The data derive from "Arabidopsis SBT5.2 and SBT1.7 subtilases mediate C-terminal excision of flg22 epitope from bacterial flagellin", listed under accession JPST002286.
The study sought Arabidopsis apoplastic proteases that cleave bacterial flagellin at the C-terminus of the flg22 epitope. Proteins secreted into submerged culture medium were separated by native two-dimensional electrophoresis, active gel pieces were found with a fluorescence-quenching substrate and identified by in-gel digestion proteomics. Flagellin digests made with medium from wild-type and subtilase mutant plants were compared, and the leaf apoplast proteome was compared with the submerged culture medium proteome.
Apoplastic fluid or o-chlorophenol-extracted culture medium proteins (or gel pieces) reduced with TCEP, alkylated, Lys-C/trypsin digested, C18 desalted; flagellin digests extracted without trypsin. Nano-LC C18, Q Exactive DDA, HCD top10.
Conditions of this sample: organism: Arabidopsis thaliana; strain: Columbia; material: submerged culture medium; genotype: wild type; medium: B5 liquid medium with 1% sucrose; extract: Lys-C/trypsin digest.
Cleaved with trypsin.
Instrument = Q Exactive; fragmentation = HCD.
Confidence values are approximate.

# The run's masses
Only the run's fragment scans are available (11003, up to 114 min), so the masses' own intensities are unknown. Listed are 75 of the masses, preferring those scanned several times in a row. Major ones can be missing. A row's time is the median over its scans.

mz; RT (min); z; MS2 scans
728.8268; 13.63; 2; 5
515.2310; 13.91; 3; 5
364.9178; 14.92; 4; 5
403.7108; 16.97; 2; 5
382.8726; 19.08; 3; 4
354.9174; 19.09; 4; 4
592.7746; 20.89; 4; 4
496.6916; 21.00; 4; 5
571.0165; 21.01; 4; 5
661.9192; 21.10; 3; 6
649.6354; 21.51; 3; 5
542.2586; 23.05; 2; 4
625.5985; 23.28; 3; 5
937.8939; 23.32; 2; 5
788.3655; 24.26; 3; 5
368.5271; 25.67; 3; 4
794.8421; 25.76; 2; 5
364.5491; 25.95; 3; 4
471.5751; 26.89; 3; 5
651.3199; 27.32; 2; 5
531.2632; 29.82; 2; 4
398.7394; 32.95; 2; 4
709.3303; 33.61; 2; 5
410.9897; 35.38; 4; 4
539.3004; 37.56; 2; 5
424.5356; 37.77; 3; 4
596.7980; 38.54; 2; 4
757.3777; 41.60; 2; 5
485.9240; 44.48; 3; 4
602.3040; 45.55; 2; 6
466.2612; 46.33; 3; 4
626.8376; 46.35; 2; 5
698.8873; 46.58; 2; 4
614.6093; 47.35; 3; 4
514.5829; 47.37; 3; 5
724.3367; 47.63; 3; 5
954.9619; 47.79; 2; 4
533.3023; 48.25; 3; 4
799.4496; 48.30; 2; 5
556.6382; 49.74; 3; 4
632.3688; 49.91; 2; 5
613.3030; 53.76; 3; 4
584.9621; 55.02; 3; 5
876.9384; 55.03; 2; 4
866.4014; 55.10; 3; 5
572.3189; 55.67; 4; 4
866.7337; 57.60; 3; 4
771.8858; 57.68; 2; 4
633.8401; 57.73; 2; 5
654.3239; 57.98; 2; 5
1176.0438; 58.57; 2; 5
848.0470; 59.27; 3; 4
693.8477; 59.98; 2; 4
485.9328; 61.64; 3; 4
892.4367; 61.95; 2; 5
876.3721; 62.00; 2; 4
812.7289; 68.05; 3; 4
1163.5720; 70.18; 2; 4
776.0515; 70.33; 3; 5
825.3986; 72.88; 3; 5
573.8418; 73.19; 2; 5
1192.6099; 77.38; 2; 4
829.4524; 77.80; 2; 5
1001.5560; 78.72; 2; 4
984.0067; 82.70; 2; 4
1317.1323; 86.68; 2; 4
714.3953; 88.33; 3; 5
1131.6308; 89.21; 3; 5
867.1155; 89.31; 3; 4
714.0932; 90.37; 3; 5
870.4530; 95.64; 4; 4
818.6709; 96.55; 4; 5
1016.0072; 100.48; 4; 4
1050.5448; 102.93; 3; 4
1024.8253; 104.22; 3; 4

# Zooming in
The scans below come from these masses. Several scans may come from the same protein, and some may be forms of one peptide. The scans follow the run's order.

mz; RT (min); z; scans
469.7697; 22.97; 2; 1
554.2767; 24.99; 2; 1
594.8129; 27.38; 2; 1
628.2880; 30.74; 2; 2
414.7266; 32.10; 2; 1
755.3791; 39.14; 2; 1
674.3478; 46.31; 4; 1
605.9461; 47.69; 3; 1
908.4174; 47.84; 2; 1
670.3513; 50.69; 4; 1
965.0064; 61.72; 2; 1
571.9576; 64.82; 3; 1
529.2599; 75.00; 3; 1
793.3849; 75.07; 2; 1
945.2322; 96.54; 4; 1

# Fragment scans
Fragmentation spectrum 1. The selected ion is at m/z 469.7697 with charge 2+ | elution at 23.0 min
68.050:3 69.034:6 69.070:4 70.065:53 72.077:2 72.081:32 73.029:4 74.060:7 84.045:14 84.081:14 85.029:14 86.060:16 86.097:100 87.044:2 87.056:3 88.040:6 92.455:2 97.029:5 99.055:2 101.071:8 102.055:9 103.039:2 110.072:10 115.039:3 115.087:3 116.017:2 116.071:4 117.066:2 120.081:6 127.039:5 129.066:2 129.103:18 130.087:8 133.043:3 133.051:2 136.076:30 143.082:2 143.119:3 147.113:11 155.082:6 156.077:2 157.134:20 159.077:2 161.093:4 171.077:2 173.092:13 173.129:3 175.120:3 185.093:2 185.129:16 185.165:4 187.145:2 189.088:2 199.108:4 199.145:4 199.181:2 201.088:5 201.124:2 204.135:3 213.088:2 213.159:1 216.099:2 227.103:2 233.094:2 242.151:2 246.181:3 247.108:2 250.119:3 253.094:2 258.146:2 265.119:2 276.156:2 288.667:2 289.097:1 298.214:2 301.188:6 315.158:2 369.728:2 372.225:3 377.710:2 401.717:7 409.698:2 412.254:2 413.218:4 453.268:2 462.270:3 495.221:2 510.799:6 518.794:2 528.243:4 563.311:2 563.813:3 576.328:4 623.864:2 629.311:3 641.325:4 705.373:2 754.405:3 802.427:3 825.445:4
Interpreted peaks: Imm-E-H2O = 84.05 | Imm-K-NH3 = 84.08 | Imm-L/I = 86.10 | Imm-D = 88.04 | Imm-E = 102.06 | Imm-H = 110.07 | y1-H2O = 129.10 | y1-NH3 = 130.09 | y1 = 147.11 | a2 = 157.13 | b2 = 185.13 | y2-H2O = 258.15 | y2 = 276.16 | b3 = 298.21 | y6^2 = 377.71 | y3 = 413.22 | int LDHE = 495.22 | y4 = 528.24 | y5 = 641.33 | y6 = 754.41 | y7 = 825.45
Call: IAILDHEK, 99%

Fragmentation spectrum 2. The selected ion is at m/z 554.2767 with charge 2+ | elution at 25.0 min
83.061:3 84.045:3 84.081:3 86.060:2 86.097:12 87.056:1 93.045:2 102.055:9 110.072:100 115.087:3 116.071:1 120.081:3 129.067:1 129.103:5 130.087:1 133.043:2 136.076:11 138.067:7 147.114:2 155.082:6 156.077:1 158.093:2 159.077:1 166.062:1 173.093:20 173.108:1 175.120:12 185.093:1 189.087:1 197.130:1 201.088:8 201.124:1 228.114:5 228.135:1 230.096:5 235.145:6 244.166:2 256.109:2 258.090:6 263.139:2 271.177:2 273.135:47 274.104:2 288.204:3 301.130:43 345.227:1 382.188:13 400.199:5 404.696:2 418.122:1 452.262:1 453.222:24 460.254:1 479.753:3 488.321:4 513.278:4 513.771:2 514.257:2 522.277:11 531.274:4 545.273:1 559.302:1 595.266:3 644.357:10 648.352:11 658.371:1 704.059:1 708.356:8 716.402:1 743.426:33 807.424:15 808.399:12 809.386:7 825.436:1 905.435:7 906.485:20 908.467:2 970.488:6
Interpreted peaks: Imm-L/I = 86.10 | Imm-H = 110.07 | Imm-C(cam) = 133.04 | Imm-Y = 136.08 | y1-NH3 = 158.09 | y1 = 175.12 | int YV-CO = 235.15 | int YV = 263.14 | y2-NH3 = 271.18 | a2 = 273.14 | y2 = 288.20 | b2 = 301.13 | b3-H2O = 382.19 | b3 = 400.20 | prec-CH4SO^2 = 522.28 | y4-CH4SO = 531.27 | prec-H2O^2 = 545.27 | y4 = 595.27 | y5-CH4SO = 644.36 | y5 = 708.36 | y6-CH4SO = 743.43 | y6 = 807.42 | y7-CH4SO = 906.49 | y7 = 970.49
Call: HYVIC[Carbamidomethyl]M[Oxidation]LR, 99%

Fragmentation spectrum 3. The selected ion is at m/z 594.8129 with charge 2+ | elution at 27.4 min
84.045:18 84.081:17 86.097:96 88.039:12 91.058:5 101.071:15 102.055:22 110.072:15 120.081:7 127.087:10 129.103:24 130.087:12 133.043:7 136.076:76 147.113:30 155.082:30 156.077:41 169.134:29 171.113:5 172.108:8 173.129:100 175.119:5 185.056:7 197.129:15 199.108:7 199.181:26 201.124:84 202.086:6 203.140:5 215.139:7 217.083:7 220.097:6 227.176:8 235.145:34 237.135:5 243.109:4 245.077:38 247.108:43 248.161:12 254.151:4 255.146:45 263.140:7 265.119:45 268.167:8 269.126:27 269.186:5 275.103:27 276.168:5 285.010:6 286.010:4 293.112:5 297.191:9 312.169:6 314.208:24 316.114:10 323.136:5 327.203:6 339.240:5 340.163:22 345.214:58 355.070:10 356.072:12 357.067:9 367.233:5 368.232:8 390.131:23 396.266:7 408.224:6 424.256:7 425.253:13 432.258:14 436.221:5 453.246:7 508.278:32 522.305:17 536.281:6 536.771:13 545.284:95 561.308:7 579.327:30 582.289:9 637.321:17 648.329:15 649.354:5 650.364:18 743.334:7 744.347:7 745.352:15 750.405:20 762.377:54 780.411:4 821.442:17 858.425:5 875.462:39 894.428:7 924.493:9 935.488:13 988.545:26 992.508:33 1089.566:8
Interpreted peaks: Imm-E-H2O = 84.05 | Imm-K-NH3 = 84.08 | Imm-L/I = 86.10 | Imm-E = 102.06 | y1-H2O = 129.10 | y1-NH3 = 130.09 | Imm-Y = 136.08 | y1 = 147.11 | a2 = 169.13 | b2 = 197.13 | int GNA = 243.11 | y2 = 248.16 | b3 = 254.15 | int PGN = 269.13 | y3-H2O = 327.20 | int PGNA = 340.16 | y3 = 345.21 | int PGNAL = 453.25 | y4 = 508.28 | y10-H2O^2 = 536.28 | y10-NH3^2 = 536.77 | y10^2 = 545.28 | int PGNALE = 582.29 | y5 = 637.32 | y6 = 750.41 | y7 = 821.44 | y8 = 935.49 | y9 = 992.51 | y10 = 1089.57
Call: VPGNALEYPTK, 90%

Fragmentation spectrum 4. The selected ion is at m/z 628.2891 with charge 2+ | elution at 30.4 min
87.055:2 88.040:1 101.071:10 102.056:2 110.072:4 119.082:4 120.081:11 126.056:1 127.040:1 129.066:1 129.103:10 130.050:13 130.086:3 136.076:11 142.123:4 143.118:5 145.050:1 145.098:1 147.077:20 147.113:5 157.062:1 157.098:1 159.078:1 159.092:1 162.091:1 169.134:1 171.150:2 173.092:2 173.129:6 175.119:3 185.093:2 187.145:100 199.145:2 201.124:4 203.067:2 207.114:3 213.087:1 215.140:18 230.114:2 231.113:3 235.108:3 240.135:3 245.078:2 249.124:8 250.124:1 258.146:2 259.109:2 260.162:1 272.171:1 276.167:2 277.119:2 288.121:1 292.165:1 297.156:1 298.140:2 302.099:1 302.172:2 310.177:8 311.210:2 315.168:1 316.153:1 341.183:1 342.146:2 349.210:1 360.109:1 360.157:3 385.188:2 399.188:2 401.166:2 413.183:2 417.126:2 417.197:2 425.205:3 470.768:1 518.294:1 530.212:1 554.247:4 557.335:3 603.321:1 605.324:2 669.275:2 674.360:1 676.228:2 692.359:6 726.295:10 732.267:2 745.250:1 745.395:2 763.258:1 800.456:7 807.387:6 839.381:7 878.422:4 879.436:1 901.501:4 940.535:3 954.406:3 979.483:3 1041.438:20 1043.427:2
Interpreted peaks: Imm-D = 88.04 | Imm-E = 102.06 | y1-H2O = 129.10 | y1-NH3 = 130.09 | Imm-Y = 136.08 | y1 = 147.11 | int IS-CO = 173.13 | a2 = 187.15 | int IS = 201.12 | int SD = 203.07 | b2 = 215.14 | int DE = 245.08 | y2-H2O = 292.17 | int ISD-H2O = 298.14 | int GDE = 302.10 | b3 = 302.17 | y2 = 310.18 | int ISD = 316.15 | b4-H2O = 399.19 | int DLGD = 401.17 | int GDED = 417.13 | b4 = 417.20 | y3 = 425.21 | y4 = 554.25 | y5 = 669.28 | y6 = 726.30 | y7 = 839.38 | y8 = 954.41 | y9 = 1041.44
Call: TISDLGDEDYK, 99%

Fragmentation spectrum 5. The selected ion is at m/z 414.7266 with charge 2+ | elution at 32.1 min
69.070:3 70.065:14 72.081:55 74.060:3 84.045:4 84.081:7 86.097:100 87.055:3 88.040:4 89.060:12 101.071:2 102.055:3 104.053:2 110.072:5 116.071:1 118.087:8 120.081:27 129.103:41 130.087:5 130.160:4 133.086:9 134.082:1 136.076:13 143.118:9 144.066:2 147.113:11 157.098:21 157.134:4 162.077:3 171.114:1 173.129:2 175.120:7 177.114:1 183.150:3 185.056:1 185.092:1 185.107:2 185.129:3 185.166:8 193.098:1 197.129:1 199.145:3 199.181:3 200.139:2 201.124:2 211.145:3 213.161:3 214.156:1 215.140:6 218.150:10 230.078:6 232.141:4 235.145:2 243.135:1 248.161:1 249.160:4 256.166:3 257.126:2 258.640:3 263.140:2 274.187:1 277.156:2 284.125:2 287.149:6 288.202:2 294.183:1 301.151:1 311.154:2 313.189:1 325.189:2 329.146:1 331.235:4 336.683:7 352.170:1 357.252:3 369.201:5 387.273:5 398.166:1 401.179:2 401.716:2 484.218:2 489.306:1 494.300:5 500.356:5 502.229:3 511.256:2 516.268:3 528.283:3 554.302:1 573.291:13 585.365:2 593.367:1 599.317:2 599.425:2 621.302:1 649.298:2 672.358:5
Interpreted peaks: -
Call: unknown

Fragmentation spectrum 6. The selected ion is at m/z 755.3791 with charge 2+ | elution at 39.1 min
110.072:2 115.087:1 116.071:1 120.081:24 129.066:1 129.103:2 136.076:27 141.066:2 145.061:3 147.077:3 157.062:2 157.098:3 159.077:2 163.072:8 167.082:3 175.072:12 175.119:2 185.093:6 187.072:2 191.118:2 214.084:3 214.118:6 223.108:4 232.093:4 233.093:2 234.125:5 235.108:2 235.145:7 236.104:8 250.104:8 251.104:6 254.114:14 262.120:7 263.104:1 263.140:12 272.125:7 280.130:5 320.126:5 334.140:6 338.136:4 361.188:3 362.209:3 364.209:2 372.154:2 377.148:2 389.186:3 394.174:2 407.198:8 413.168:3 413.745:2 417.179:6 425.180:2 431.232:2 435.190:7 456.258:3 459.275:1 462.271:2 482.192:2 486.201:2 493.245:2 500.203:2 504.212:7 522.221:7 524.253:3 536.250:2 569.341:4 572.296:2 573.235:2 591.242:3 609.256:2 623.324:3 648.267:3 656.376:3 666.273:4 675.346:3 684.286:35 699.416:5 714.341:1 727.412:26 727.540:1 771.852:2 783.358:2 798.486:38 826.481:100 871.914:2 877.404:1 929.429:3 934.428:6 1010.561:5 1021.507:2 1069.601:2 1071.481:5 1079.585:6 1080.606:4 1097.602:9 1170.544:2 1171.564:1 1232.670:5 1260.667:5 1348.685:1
Interpreted peaks: Imm-Y = 136.08 | int SA-H2O = 141.07 | y2-H2O = 145.06 | int SS-CO = 147.08 | int SS-H2O = 157.06 | int PS-CO = 157.10 | int SA = 159.08 | y2 = 163.07 | int PS-H2O = 167.08 | int SS = 175.07 | int PS = 185.09 | int SY-CO = 223.11 | y3-H2O = 232.09 | int SY-H2O = 233.09 | y3 = 250.10 | int SY = 251.10 | int PSS-H2O = 254.11 | int PSS = 272.13 | int SSY-H2O = 320.13 | int SSY = 338.14 | b7^2 = 364.21 | y4 = 413.17 | b8^2 = 413.75 | int PSSY = 435.19 | b4 = 456.26 | b9^2 = 462.27 | y5-H2O = 482.19 | y5 = 500.20 | int PSSYS = 522.22 | b5 = 569.34 | int PSSYSS = 609.26 | b6 = 656.38 | y7-H2O = 666.27 | y7 = 684.29 | a7 = 699.42 | b7 = 727.41 | y8 = 783.36 | a8 = 798.49 | b8 = 826.48 | b10 = 1010.56 | a11 = 1069.60 | b11-H2O = 1079.59 | b11 = 1097.60 | a12 = 1232.67 | b12 = 1260.67
Call: GRLELSAVPSSYSSG, 99%

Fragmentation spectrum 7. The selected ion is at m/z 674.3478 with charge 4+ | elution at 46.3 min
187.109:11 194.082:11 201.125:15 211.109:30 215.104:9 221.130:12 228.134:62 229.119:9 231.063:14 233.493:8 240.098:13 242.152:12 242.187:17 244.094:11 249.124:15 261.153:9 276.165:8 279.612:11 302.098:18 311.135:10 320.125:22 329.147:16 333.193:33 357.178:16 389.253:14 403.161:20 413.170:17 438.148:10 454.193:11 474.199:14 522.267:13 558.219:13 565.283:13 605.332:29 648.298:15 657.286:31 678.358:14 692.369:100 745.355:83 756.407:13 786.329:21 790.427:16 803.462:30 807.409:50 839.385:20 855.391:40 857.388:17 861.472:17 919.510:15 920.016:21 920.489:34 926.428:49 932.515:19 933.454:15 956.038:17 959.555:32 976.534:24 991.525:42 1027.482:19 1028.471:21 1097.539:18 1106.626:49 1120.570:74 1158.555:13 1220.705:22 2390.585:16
Interpreted peaks: b4^2 = 279.61 | b5^2 = 329.15 | y2 = 333.19 | b4 = 558.22 | y5 = 648.30 | b5 = 657.29 | y6 = 745.36 | b6 = 786.33 | y16^2 = 919.51 | y16^2 isotope = 920.02
Call: HM[Oxidation]LC[Carbamidomethyl]VEAAAIERPITLKPGEEWK, 90%

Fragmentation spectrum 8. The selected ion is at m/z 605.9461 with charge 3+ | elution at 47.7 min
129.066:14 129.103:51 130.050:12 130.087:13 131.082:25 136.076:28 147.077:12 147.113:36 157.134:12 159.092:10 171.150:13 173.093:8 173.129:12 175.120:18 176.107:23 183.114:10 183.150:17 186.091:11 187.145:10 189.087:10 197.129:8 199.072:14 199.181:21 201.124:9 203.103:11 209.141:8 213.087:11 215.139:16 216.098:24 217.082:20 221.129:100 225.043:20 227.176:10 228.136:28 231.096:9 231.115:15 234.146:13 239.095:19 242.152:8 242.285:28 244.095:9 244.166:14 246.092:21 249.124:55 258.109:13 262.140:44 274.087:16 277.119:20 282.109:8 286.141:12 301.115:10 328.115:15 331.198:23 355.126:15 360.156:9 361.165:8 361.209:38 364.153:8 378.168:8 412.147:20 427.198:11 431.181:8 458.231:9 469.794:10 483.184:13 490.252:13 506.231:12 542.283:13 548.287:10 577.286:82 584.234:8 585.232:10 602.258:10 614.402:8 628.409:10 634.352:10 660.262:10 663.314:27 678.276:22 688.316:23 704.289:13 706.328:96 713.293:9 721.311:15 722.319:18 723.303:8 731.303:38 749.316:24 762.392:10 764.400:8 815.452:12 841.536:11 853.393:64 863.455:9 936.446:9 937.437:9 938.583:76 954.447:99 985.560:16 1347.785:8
Interpreted peaks: y1-H2O = 129.10 | y1-NH3 = 130.09 | y1 = 147.11 | int IT-CO = 187.15 | int ES-CO = 189.09 | int IT-H2O = 197.13 | int ES-H2O = 199.07 | int IT = 215.14 | int ES = 217.08 | a2 = 221.13 | b2-H2O = 231.12 | int GDA = 244.10 | b2 = 249.12 | int EQ = 258.11 | y2 = 262.14 | int FE = 277.12 | int QGD = 301.12 | b3-H2O = 360.16 | y3 = 361.21 | int FES = 364.15 | b3 = 378.17 | y7^2 = 427.20 | int SEVD = 431.18 | y4 = 490.25 | b4 = 506.23 | y5 = 577.29 | b6-H2O = 660.26 | b6 = 678.28 | y6-H2O = 688.32 | y6 = 706.33 | b7-H2O = 731.30 | b7 = 749.32 | y7 = 853.39 | y8-H2O = 936.45 | y8 = 954.45
Call: FTEQGDAITFESEVDK, 99%

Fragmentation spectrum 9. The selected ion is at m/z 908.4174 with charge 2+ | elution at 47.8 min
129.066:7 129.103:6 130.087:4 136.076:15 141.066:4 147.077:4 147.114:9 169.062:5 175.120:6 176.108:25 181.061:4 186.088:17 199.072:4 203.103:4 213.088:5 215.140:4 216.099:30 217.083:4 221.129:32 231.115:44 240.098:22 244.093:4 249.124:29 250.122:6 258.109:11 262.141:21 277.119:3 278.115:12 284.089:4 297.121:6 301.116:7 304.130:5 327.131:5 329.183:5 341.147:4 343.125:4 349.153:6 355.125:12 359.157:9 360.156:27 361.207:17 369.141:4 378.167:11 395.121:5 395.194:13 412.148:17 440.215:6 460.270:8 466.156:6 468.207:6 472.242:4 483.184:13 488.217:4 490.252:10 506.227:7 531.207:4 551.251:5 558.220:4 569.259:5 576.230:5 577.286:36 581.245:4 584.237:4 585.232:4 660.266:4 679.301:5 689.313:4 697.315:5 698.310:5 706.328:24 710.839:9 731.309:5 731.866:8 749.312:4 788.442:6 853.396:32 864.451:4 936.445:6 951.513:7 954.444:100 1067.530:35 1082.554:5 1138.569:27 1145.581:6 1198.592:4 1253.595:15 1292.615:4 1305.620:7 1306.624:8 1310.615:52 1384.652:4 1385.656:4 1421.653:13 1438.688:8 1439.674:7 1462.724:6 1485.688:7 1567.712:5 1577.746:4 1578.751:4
The same neutral mass as scan 8, at another charge and at about the same time. Recurring here: that scan's y1, y2, y3, y4, y5, y6, y7 and y8.
Interpreted peaks: y1-H2O = 129.10 | y1-NH3 = 130.09 | y1 = 147.11 | int QG = 186.09 | int ES-H2O = 199.07 | int IT = 215.14 | int ES = 217.08 | a2 = 221.13 | b2-H2O = 231.12 | int EQ-H2O = 240.10 | int GDA = 244.09 | b2 = 249.12 | int EQ = 258.11 | y2 = 262.14 | int FE = 277.12 | int QGD = 301.12 | int TEQ-H2O = 341.15 | int TEQ = 359.16 | b3-H2O = 360.16 | y3 = 361.21 | b3 = 378.17 | y4-H2O = 472.24 | b4-H2O = 488.22 | y4 = 490.25 | b4 = 506.23 | y5 = 577.29 | b6-H2O = 660.27 | y6 = 706.33 | y13-H2O^2 = 710.84 | b7-H2O = 731.31 | b7 = 749.31 | y7 = 853.40 | y8 = 954.44 | y9 = 1067.53 | y10 = 1138.57 | y11 = 1253.60 | y12-H2O = 1292.62 | y12 = 1310.62 | y13-NH3 = 1421.65 | y14 = 1567.71
Call: FTEQGDAITFESEVDK, 99%

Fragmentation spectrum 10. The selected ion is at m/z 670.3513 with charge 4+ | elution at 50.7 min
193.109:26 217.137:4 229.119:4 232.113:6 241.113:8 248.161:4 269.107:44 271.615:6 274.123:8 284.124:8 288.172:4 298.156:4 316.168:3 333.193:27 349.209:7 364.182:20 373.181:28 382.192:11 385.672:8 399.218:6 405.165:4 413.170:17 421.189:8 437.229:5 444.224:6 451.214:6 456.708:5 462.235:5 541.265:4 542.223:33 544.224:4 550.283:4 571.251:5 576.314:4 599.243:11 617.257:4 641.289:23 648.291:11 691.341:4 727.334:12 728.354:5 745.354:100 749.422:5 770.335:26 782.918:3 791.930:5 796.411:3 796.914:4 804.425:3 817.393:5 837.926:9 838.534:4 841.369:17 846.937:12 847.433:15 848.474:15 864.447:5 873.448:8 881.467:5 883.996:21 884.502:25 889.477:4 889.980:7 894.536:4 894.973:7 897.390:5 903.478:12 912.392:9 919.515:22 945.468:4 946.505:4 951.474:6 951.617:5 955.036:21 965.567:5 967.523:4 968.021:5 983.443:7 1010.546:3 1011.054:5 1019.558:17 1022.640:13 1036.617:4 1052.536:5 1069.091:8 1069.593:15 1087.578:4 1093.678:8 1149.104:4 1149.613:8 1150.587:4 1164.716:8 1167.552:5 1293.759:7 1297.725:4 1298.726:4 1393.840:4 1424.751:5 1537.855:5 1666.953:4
Compared with scan 7, the neutral mass is about 15.99 Da lighter. Recurring here: scan 7's y2, y6 and y16^2. Moved by the same mass, divided by the ion's charge: that scan's b4 to 542.22, b4^2 to 271.62, b5 to 641.29, b6 to 770.34.
Interpreted peaks: int VE = 229.12 | a2 = 241.11 | b2 = 269.11 | b4^2 = 271.62 | int LC[Carbamidomethyl] = 274.12 | int PGE = 284.12 | y2-NH3 = 316.17 | y2 = 333.19 | b3-H2O = 364.18 | y6^2 = 373.18 | b3 = 382.19 | b6^2 = 385.67 | int MLC[Carbamidomethyl] = 405.17 | int PGEE = 413.17 | b7^2 = 421.19 | y7^2 = 437.23 | y3-H2O = 444.22 | b8^2 = 456.71 | y3 = 462.24 | b4 = 542.22 | int PGEEW = 599.24 | b5 = 641.29 | b12^2 = 691.34 | y6 = 745.35 | b6 = 770.34 | y13^2 = 791.93 | b14^2 = 796.41 | b14^2 isotope = 796.91 | b15-H2O^2 = 837.93 | b7 = 841.37 | b15^2 = 846.94 | b15^2 isotope = 847.43 | y14^2 = 848.47 | y7 = 873.45 | y15^2 = 884.00 | y15^2 isotope = 884.50 | b16^2 = 903.48 | y16^2 = 919.52 | y17^2 = 955.04 | b17^2 = 967.52 | b17^2 isotope = 968.02 | b9 = 983.44 | y18-H2O^2 = 1010.55 | y18-H2O^2 isotope = 1011.05 | y18^2 = 1019.56 | y19^2 = 1069.09 | y19^2 isotope = 1069.59 | y9 = 1087.58 | y20^2 = 1149.10 | y20^2 isotope = 1149.61 | y11 = 1297.73 | y11 isotope = 1298.73
Call: HMLC[Carbamidomethyl]VEAAAIERPITLKPGEEWK, 99%

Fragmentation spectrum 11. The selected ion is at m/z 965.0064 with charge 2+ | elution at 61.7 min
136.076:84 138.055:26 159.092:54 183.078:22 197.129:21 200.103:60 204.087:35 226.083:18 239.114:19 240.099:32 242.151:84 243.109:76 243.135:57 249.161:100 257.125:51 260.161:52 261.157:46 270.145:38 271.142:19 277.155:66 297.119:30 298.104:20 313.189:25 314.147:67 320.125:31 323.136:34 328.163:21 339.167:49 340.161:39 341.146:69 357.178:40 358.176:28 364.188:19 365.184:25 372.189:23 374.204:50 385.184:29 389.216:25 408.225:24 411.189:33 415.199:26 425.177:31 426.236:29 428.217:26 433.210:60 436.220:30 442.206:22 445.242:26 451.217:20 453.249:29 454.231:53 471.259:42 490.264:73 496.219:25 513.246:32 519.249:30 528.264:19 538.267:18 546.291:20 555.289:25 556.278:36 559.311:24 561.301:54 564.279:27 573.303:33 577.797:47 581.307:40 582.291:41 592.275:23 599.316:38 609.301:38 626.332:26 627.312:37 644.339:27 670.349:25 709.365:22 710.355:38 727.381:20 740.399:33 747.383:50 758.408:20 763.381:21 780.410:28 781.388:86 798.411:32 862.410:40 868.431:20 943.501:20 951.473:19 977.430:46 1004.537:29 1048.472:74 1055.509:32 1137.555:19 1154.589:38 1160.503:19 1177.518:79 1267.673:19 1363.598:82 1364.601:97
Interpreted peaks: Imm-Y = 136.08 | b3 = 364.19 | b8-H2O^2 = 454.23 | y6 = 763.38 | b6 = 781.39 | b7 = 868.43
Call: LSYNRFSGKIFPQPM[Oxidation]K, 35%
Probable second peptide in the scan: IYSSLWEADDWATQGGK (2+, m/z 963.95): y3 = 261.16 | b2 = 277.16 | y4 = 389.22 | b4 = 451.22 | y5 = 490.26 | y6 = 561.30 | y7 = 747.38 | y8 = 862.41 | y9 = 977.43 | y10 = 1048.47 | y11 = 1177.52 | y12 = 1363.60

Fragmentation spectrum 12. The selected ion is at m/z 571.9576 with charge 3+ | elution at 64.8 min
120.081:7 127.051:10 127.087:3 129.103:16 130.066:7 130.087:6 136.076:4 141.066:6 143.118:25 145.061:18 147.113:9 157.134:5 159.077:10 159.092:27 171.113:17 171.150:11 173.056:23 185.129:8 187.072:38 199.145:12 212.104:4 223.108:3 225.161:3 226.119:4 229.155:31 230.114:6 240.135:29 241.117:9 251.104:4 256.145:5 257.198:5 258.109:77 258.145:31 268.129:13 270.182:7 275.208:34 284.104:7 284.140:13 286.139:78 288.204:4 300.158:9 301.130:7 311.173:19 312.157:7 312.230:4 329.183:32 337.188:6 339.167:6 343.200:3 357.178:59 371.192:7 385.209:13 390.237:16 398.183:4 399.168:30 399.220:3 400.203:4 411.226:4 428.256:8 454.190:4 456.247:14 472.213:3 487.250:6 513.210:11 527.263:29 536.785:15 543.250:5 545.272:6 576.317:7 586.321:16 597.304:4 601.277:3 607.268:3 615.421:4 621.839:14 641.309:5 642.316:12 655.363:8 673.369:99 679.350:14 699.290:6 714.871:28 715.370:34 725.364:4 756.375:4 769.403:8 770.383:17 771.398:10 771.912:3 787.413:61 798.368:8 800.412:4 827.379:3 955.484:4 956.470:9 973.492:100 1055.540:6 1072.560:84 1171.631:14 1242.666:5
Interpreted peaks: y1-H2O = 129.10 | y1-NH3 = 130.09 | int GL-CO = 143.12 | a2 = 145.06 | y1 = 147.11 | int LA-CO = 157.13 | int AD-CO = 159.08 | Imm-W = 159.09 | int GL = 171.11 | int VV-CO = 171.15 | b2 = 173.06 | int LA = 185.13 | int AD = 187.07 | int VV = 199.15 | int NP = 212.10 | int PW-CO = 256.15 | y2-H2O = 257.20 | int ADA = 258.11 | a3 = 258.15 | b3-H2O = 268.13 | int AVV = 270.18 | y2 = 275.21 | int PW = 284.14 | b3 = 286.14 | int LAD = 300.16 | int WN = 301.13 | a4 = 329.18 | y5^2 = 337.19 | b4-H2O = 339.17 | b4 = 357.18 | int LADA = 371.19 | y6-H2O^2 = 385.21 | y3 = 390.24 | int WNP = 398.18 | int PWD = 399.17 | y7^2 = 487.25 | int NPWD = 513.21 | int PWDK = 527.26 | y8^2 = 536.79 | y4 = 576.32 | y9^2 = 586.32 | y10^2 = 621.84 | b7 = 642.32 | y5-H2O = 655.36 | y5 = 673.37 | y11^2 = 679.35 | y12^2 = 714.87 | y12^2 isotope = 715.37 | y6-H2O = 769.40 | y6-NH3 = 770.38 | y6 = 787.41 | y7-H2O = 955.48 | y7-NH3 = 956.47 | y7 = 973.49 | y8-NH3 = 1055.54 | y8 = 1072.56 | y9 = 1171.63 | y10 = 1242.67
Call: DGLADAVVWNPWDKK, 99%

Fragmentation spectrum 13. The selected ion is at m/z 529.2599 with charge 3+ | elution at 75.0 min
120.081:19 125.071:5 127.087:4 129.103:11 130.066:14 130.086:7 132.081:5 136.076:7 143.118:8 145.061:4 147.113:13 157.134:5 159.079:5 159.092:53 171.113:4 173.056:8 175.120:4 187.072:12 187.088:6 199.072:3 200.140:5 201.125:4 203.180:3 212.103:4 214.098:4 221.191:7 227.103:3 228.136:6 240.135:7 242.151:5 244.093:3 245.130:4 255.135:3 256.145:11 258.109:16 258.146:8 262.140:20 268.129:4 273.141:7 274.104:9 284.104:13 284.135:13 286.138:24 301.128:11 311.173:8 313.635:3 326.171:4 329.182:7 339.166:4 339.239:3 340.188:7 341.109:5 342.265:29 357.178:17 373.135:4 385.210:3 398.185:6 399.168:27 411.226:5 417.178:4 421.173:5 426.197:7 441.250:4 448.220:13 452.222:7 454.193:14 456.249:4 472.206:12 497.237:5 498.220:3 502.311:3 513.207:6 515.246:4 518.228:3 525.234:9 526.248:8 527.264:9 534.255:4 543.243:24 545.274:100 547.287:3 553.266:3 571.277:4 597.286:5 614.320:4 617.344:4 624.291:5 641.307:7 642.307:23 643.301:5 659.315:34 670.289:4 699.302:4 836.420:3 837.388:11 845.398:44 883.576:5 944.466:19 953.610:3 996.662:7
Relative to scan 12, this peptide measures about 128.09 Da lighter. Recurring here: scan 12's b2, b3, b4, b7 and y1. Moved by the same mass, divided by the ion's charge: that scan's y3 to 262.14 (y2 here), y4 to 448.22 (y3 here), y5 to 545.27 (y4 here), y5^2 to 273.14 (y4^2 here), y6 to 659.32 (y5 here).
Interpreted peaks: y1-H2O = 129.10 | y1-NH3 = 130.09 | int GL-CO = 143.12 | a2 = 145.06 | y1 = 147.11 | int AD-CO = 159.08 | Imm-W = 159.09 | int GL = 171.11 | b2 = 173.06 | int AD = 187.07 | int NP = 212.10 | int GLA = 242.15 | int ADA = 258.11 | a3 = 258.15 | y2 = 262.14 | b3-H2O = 268.13 | y4^2 = 273.14 | b3 = 286.14 | int WN = 301.13 | a4 = 329.18 | b4-H2O = 339.17 | b4 = 357.18 | int DAVV = 385.21 | int WNP = 398.19 | int PWD = 399.17 | y3 = 448.22 | b5-H2O = 454.19 | b5 = 472.21 | int NPWD = 513.21 | a6 = 515.25 | b6-H2O = 525.23 | y4-H2O = 527.26 | b6 = 543.24 | y4 = 545.27 | a7 = 614.32 | y5-H2O = 641.31 | b7 = 642.31 | y5 = 659.32 | y6 = 845.40 | y7 = 944.47
Call: DGLADAVVWNPWDK, 99%

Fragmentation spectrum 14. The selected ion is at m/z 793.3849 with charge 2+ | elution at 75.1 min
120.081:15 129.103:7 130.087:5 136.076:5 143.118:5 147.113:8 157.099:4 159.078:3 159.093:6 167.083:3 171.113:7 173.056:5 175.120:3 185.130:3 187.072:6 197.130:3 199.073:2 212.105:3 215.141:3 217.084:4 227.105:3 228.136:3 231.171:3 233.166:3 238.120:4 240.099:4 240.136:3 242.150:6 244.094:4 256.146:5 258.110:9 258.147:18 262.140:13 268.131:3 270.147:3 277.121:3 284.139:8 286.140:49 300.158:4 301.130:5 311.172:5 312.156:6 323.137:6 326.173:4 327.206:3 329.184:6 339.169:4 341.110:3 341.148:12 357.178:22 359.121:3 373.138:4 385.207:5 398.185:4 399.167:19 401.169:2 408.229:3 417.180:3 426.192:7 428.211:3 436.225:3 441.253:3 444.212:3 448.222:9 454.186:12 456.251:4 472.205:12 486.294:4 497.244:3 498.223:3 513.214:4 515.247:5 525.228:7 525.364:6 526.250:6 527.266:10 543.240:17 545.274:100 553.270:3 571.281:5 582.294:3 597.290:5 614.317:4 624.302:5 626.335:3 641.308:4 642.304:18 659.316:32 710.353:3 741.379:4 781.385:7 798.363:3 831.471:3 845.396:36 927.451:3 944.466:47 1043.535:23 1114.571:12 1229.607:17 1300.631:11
Same neutral mass as scan 13, at another charge and at about the same time. Shared peaks include that scan's b7, y1, y2, y3, y4, y5, y6 and y7.
Interpreted peaks: y1-H2O = 129.10 | y1-NH3 = 130.09 | int GL-CO = 143.12 | y1 = 147.11 | int AD-CO = 159.08 | Imm-W = 159.09 | int GL = 171.11 | b2 = 173.06 | int LA = 185.13 | int AD = 187.07 | int NP = 212.11 | int GLA = 242.15 | int PW-CO = 256.15 | int ADA = 258.11 | a3 = 258.15 | y2 = 262.14 | b3-H2O = 268.13 | int PW = 284.14 | b3 = 286.14 | int LAD = 300.16 | int WN = 301.13 | a4 = 329.18 | b4-H2O = 339.17 | b4 = 357.18 | int DAVV = 385.21 | int WNP = 398.19 | int PWD = 399.17 | a5 = 444.21 | y3 = 448.22 | b5 = 472.21 | int NPWD = 513.21 | a6 = 515.25 | b6-H2O = 525.23 | y4-H2O = 527.27 | b6 = 543.24 | y4 = 545.27 | a7 = 614.32 | b7-H2O = 624.30 | y5-H2O = 641.31 | b7 = 642.30 | y5 = 659.32 | b8 = 741.38 | y6 = 845.40 | b9 = 927.45 | y7 = 944.47 | y8 = 1043.54 | y9 = 1114.57 | y10 = 1229.61 | y11 = 1300.63
Call: DGLADAVVWNPWDK, 99%

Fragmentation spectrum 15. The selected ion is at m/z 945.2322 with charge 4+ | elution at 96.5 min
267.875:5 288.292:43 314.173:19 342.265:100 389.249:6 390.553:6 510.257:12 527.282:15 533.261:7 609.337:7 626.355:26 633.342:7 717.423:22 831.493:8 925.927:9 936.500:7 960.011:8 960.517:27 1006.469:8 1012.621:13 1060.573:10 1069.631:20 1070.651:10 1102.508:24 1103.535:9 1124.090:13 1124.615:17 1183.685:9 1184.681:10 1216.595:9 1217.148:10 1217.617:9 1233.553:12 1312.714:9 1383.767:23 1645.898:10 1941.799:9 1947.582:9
Interpreted peaks: b3 = 314.17 | y3 = 389.25 | b5-NH3 = 510.26 | b5 = 527.28 | b6 = 626.36 | y6 = 717.42 | y18^2 = 960.01 | y9 = 1012.62 | y10 = 1069.63 | b10 = 1102.51 | y22^2 = 1124.09 | y11 = 1183.69 | y11 isotope = 1184.68 | b11 = 1233.55 | y12 = 1312.71 | y13 = 1383.77 | y15 = 1645.90
Call: LEAVNVSMEEMLNAGATVVSSYVAENGPVVTLNNKK, 90%

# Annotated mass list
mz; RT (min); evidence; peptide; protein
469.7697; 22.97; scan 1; IAILDHEK; glucose-6-phosphate 1-epimerase (A0A178UC08)
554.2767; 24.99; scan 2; HYVIC[Carbamidomethyl]M[Oxidation]LR; Uncharacterized protein (Q88B52)
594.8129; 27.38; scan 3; VPGNALEYPTK; Uncharacterized protein (Q88B52)
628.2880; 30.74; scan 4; TISDLGDEDYK; glucose-6-phosphate 1-epimerase (A0A178UC08)
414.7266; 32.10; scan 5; unassigned; -
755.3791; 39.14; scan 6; GRLELSAVPSSYSSG; glucose-6-phosphate 1-epimerase (A0A178UC08)
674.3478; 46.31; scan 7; HM[Oxidation]LC[Carbamidomethyl]VEAAAIERPITLKPGEEWK; glucose-6-phosphate 1-epimerase (A0A178UC08)
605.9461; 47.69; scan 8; FTEQGDAITFESEVDK; glucose-6-phosphate 1-epimerase (A0A178UC08)
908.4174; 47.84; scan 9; FTEQGDAITFESEVDK; glucose-6-phosphate 1-epimerase (A0A178UC08)
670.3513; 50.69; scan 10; HMLC[Carbamidomethyl]VEAAAIERPITLKPGEEWK; glucose-6-phosphate 1-epimerase (A0A178UC08)
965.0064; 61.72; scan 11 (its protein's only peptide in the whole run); LSYNRFSGKIFPQPM[Oxidation]K (only a guess); RLP9A, if the peptide is right (rests on one peptide)
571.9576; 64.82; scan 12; DGLADAVVWNPWDKK; glucose-6-phosphate 1-epimerase (A0A178UC08)
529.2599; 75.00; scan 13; DGLADAVVWNPWDK; glucose-6-phosphate 1-epimerase (A0A178UC08)
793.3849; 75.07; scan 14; DGLADAVVWNPWDK; glucose-6-phosphate 1-epimerase (A0A178UC08)
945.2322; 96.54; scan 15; LEAVNVSMEEMLNAGATVVSSYVAENGPVVTLNNKK; Uncharacterized protein (Q88B52)

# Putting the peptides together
- Scans 1, 4, 6, 7, 8, 9, 10, 12, 13 and 14: 7 peptides of glucose-6-phosphate 1-epimerase (At5g57330, A0A178UC08, Arabidopsis thaliana). These scans cover residues 198-213, 222-229, 238-252 and 255-303 of its 312 residues.
- Scans 2, 3 and 15: 3 peptides of Uncharacterized protein (PSPTO_0167, Q88B52, Pseudomonas syringae). These scans cover residues 67-121 of its 140 residues.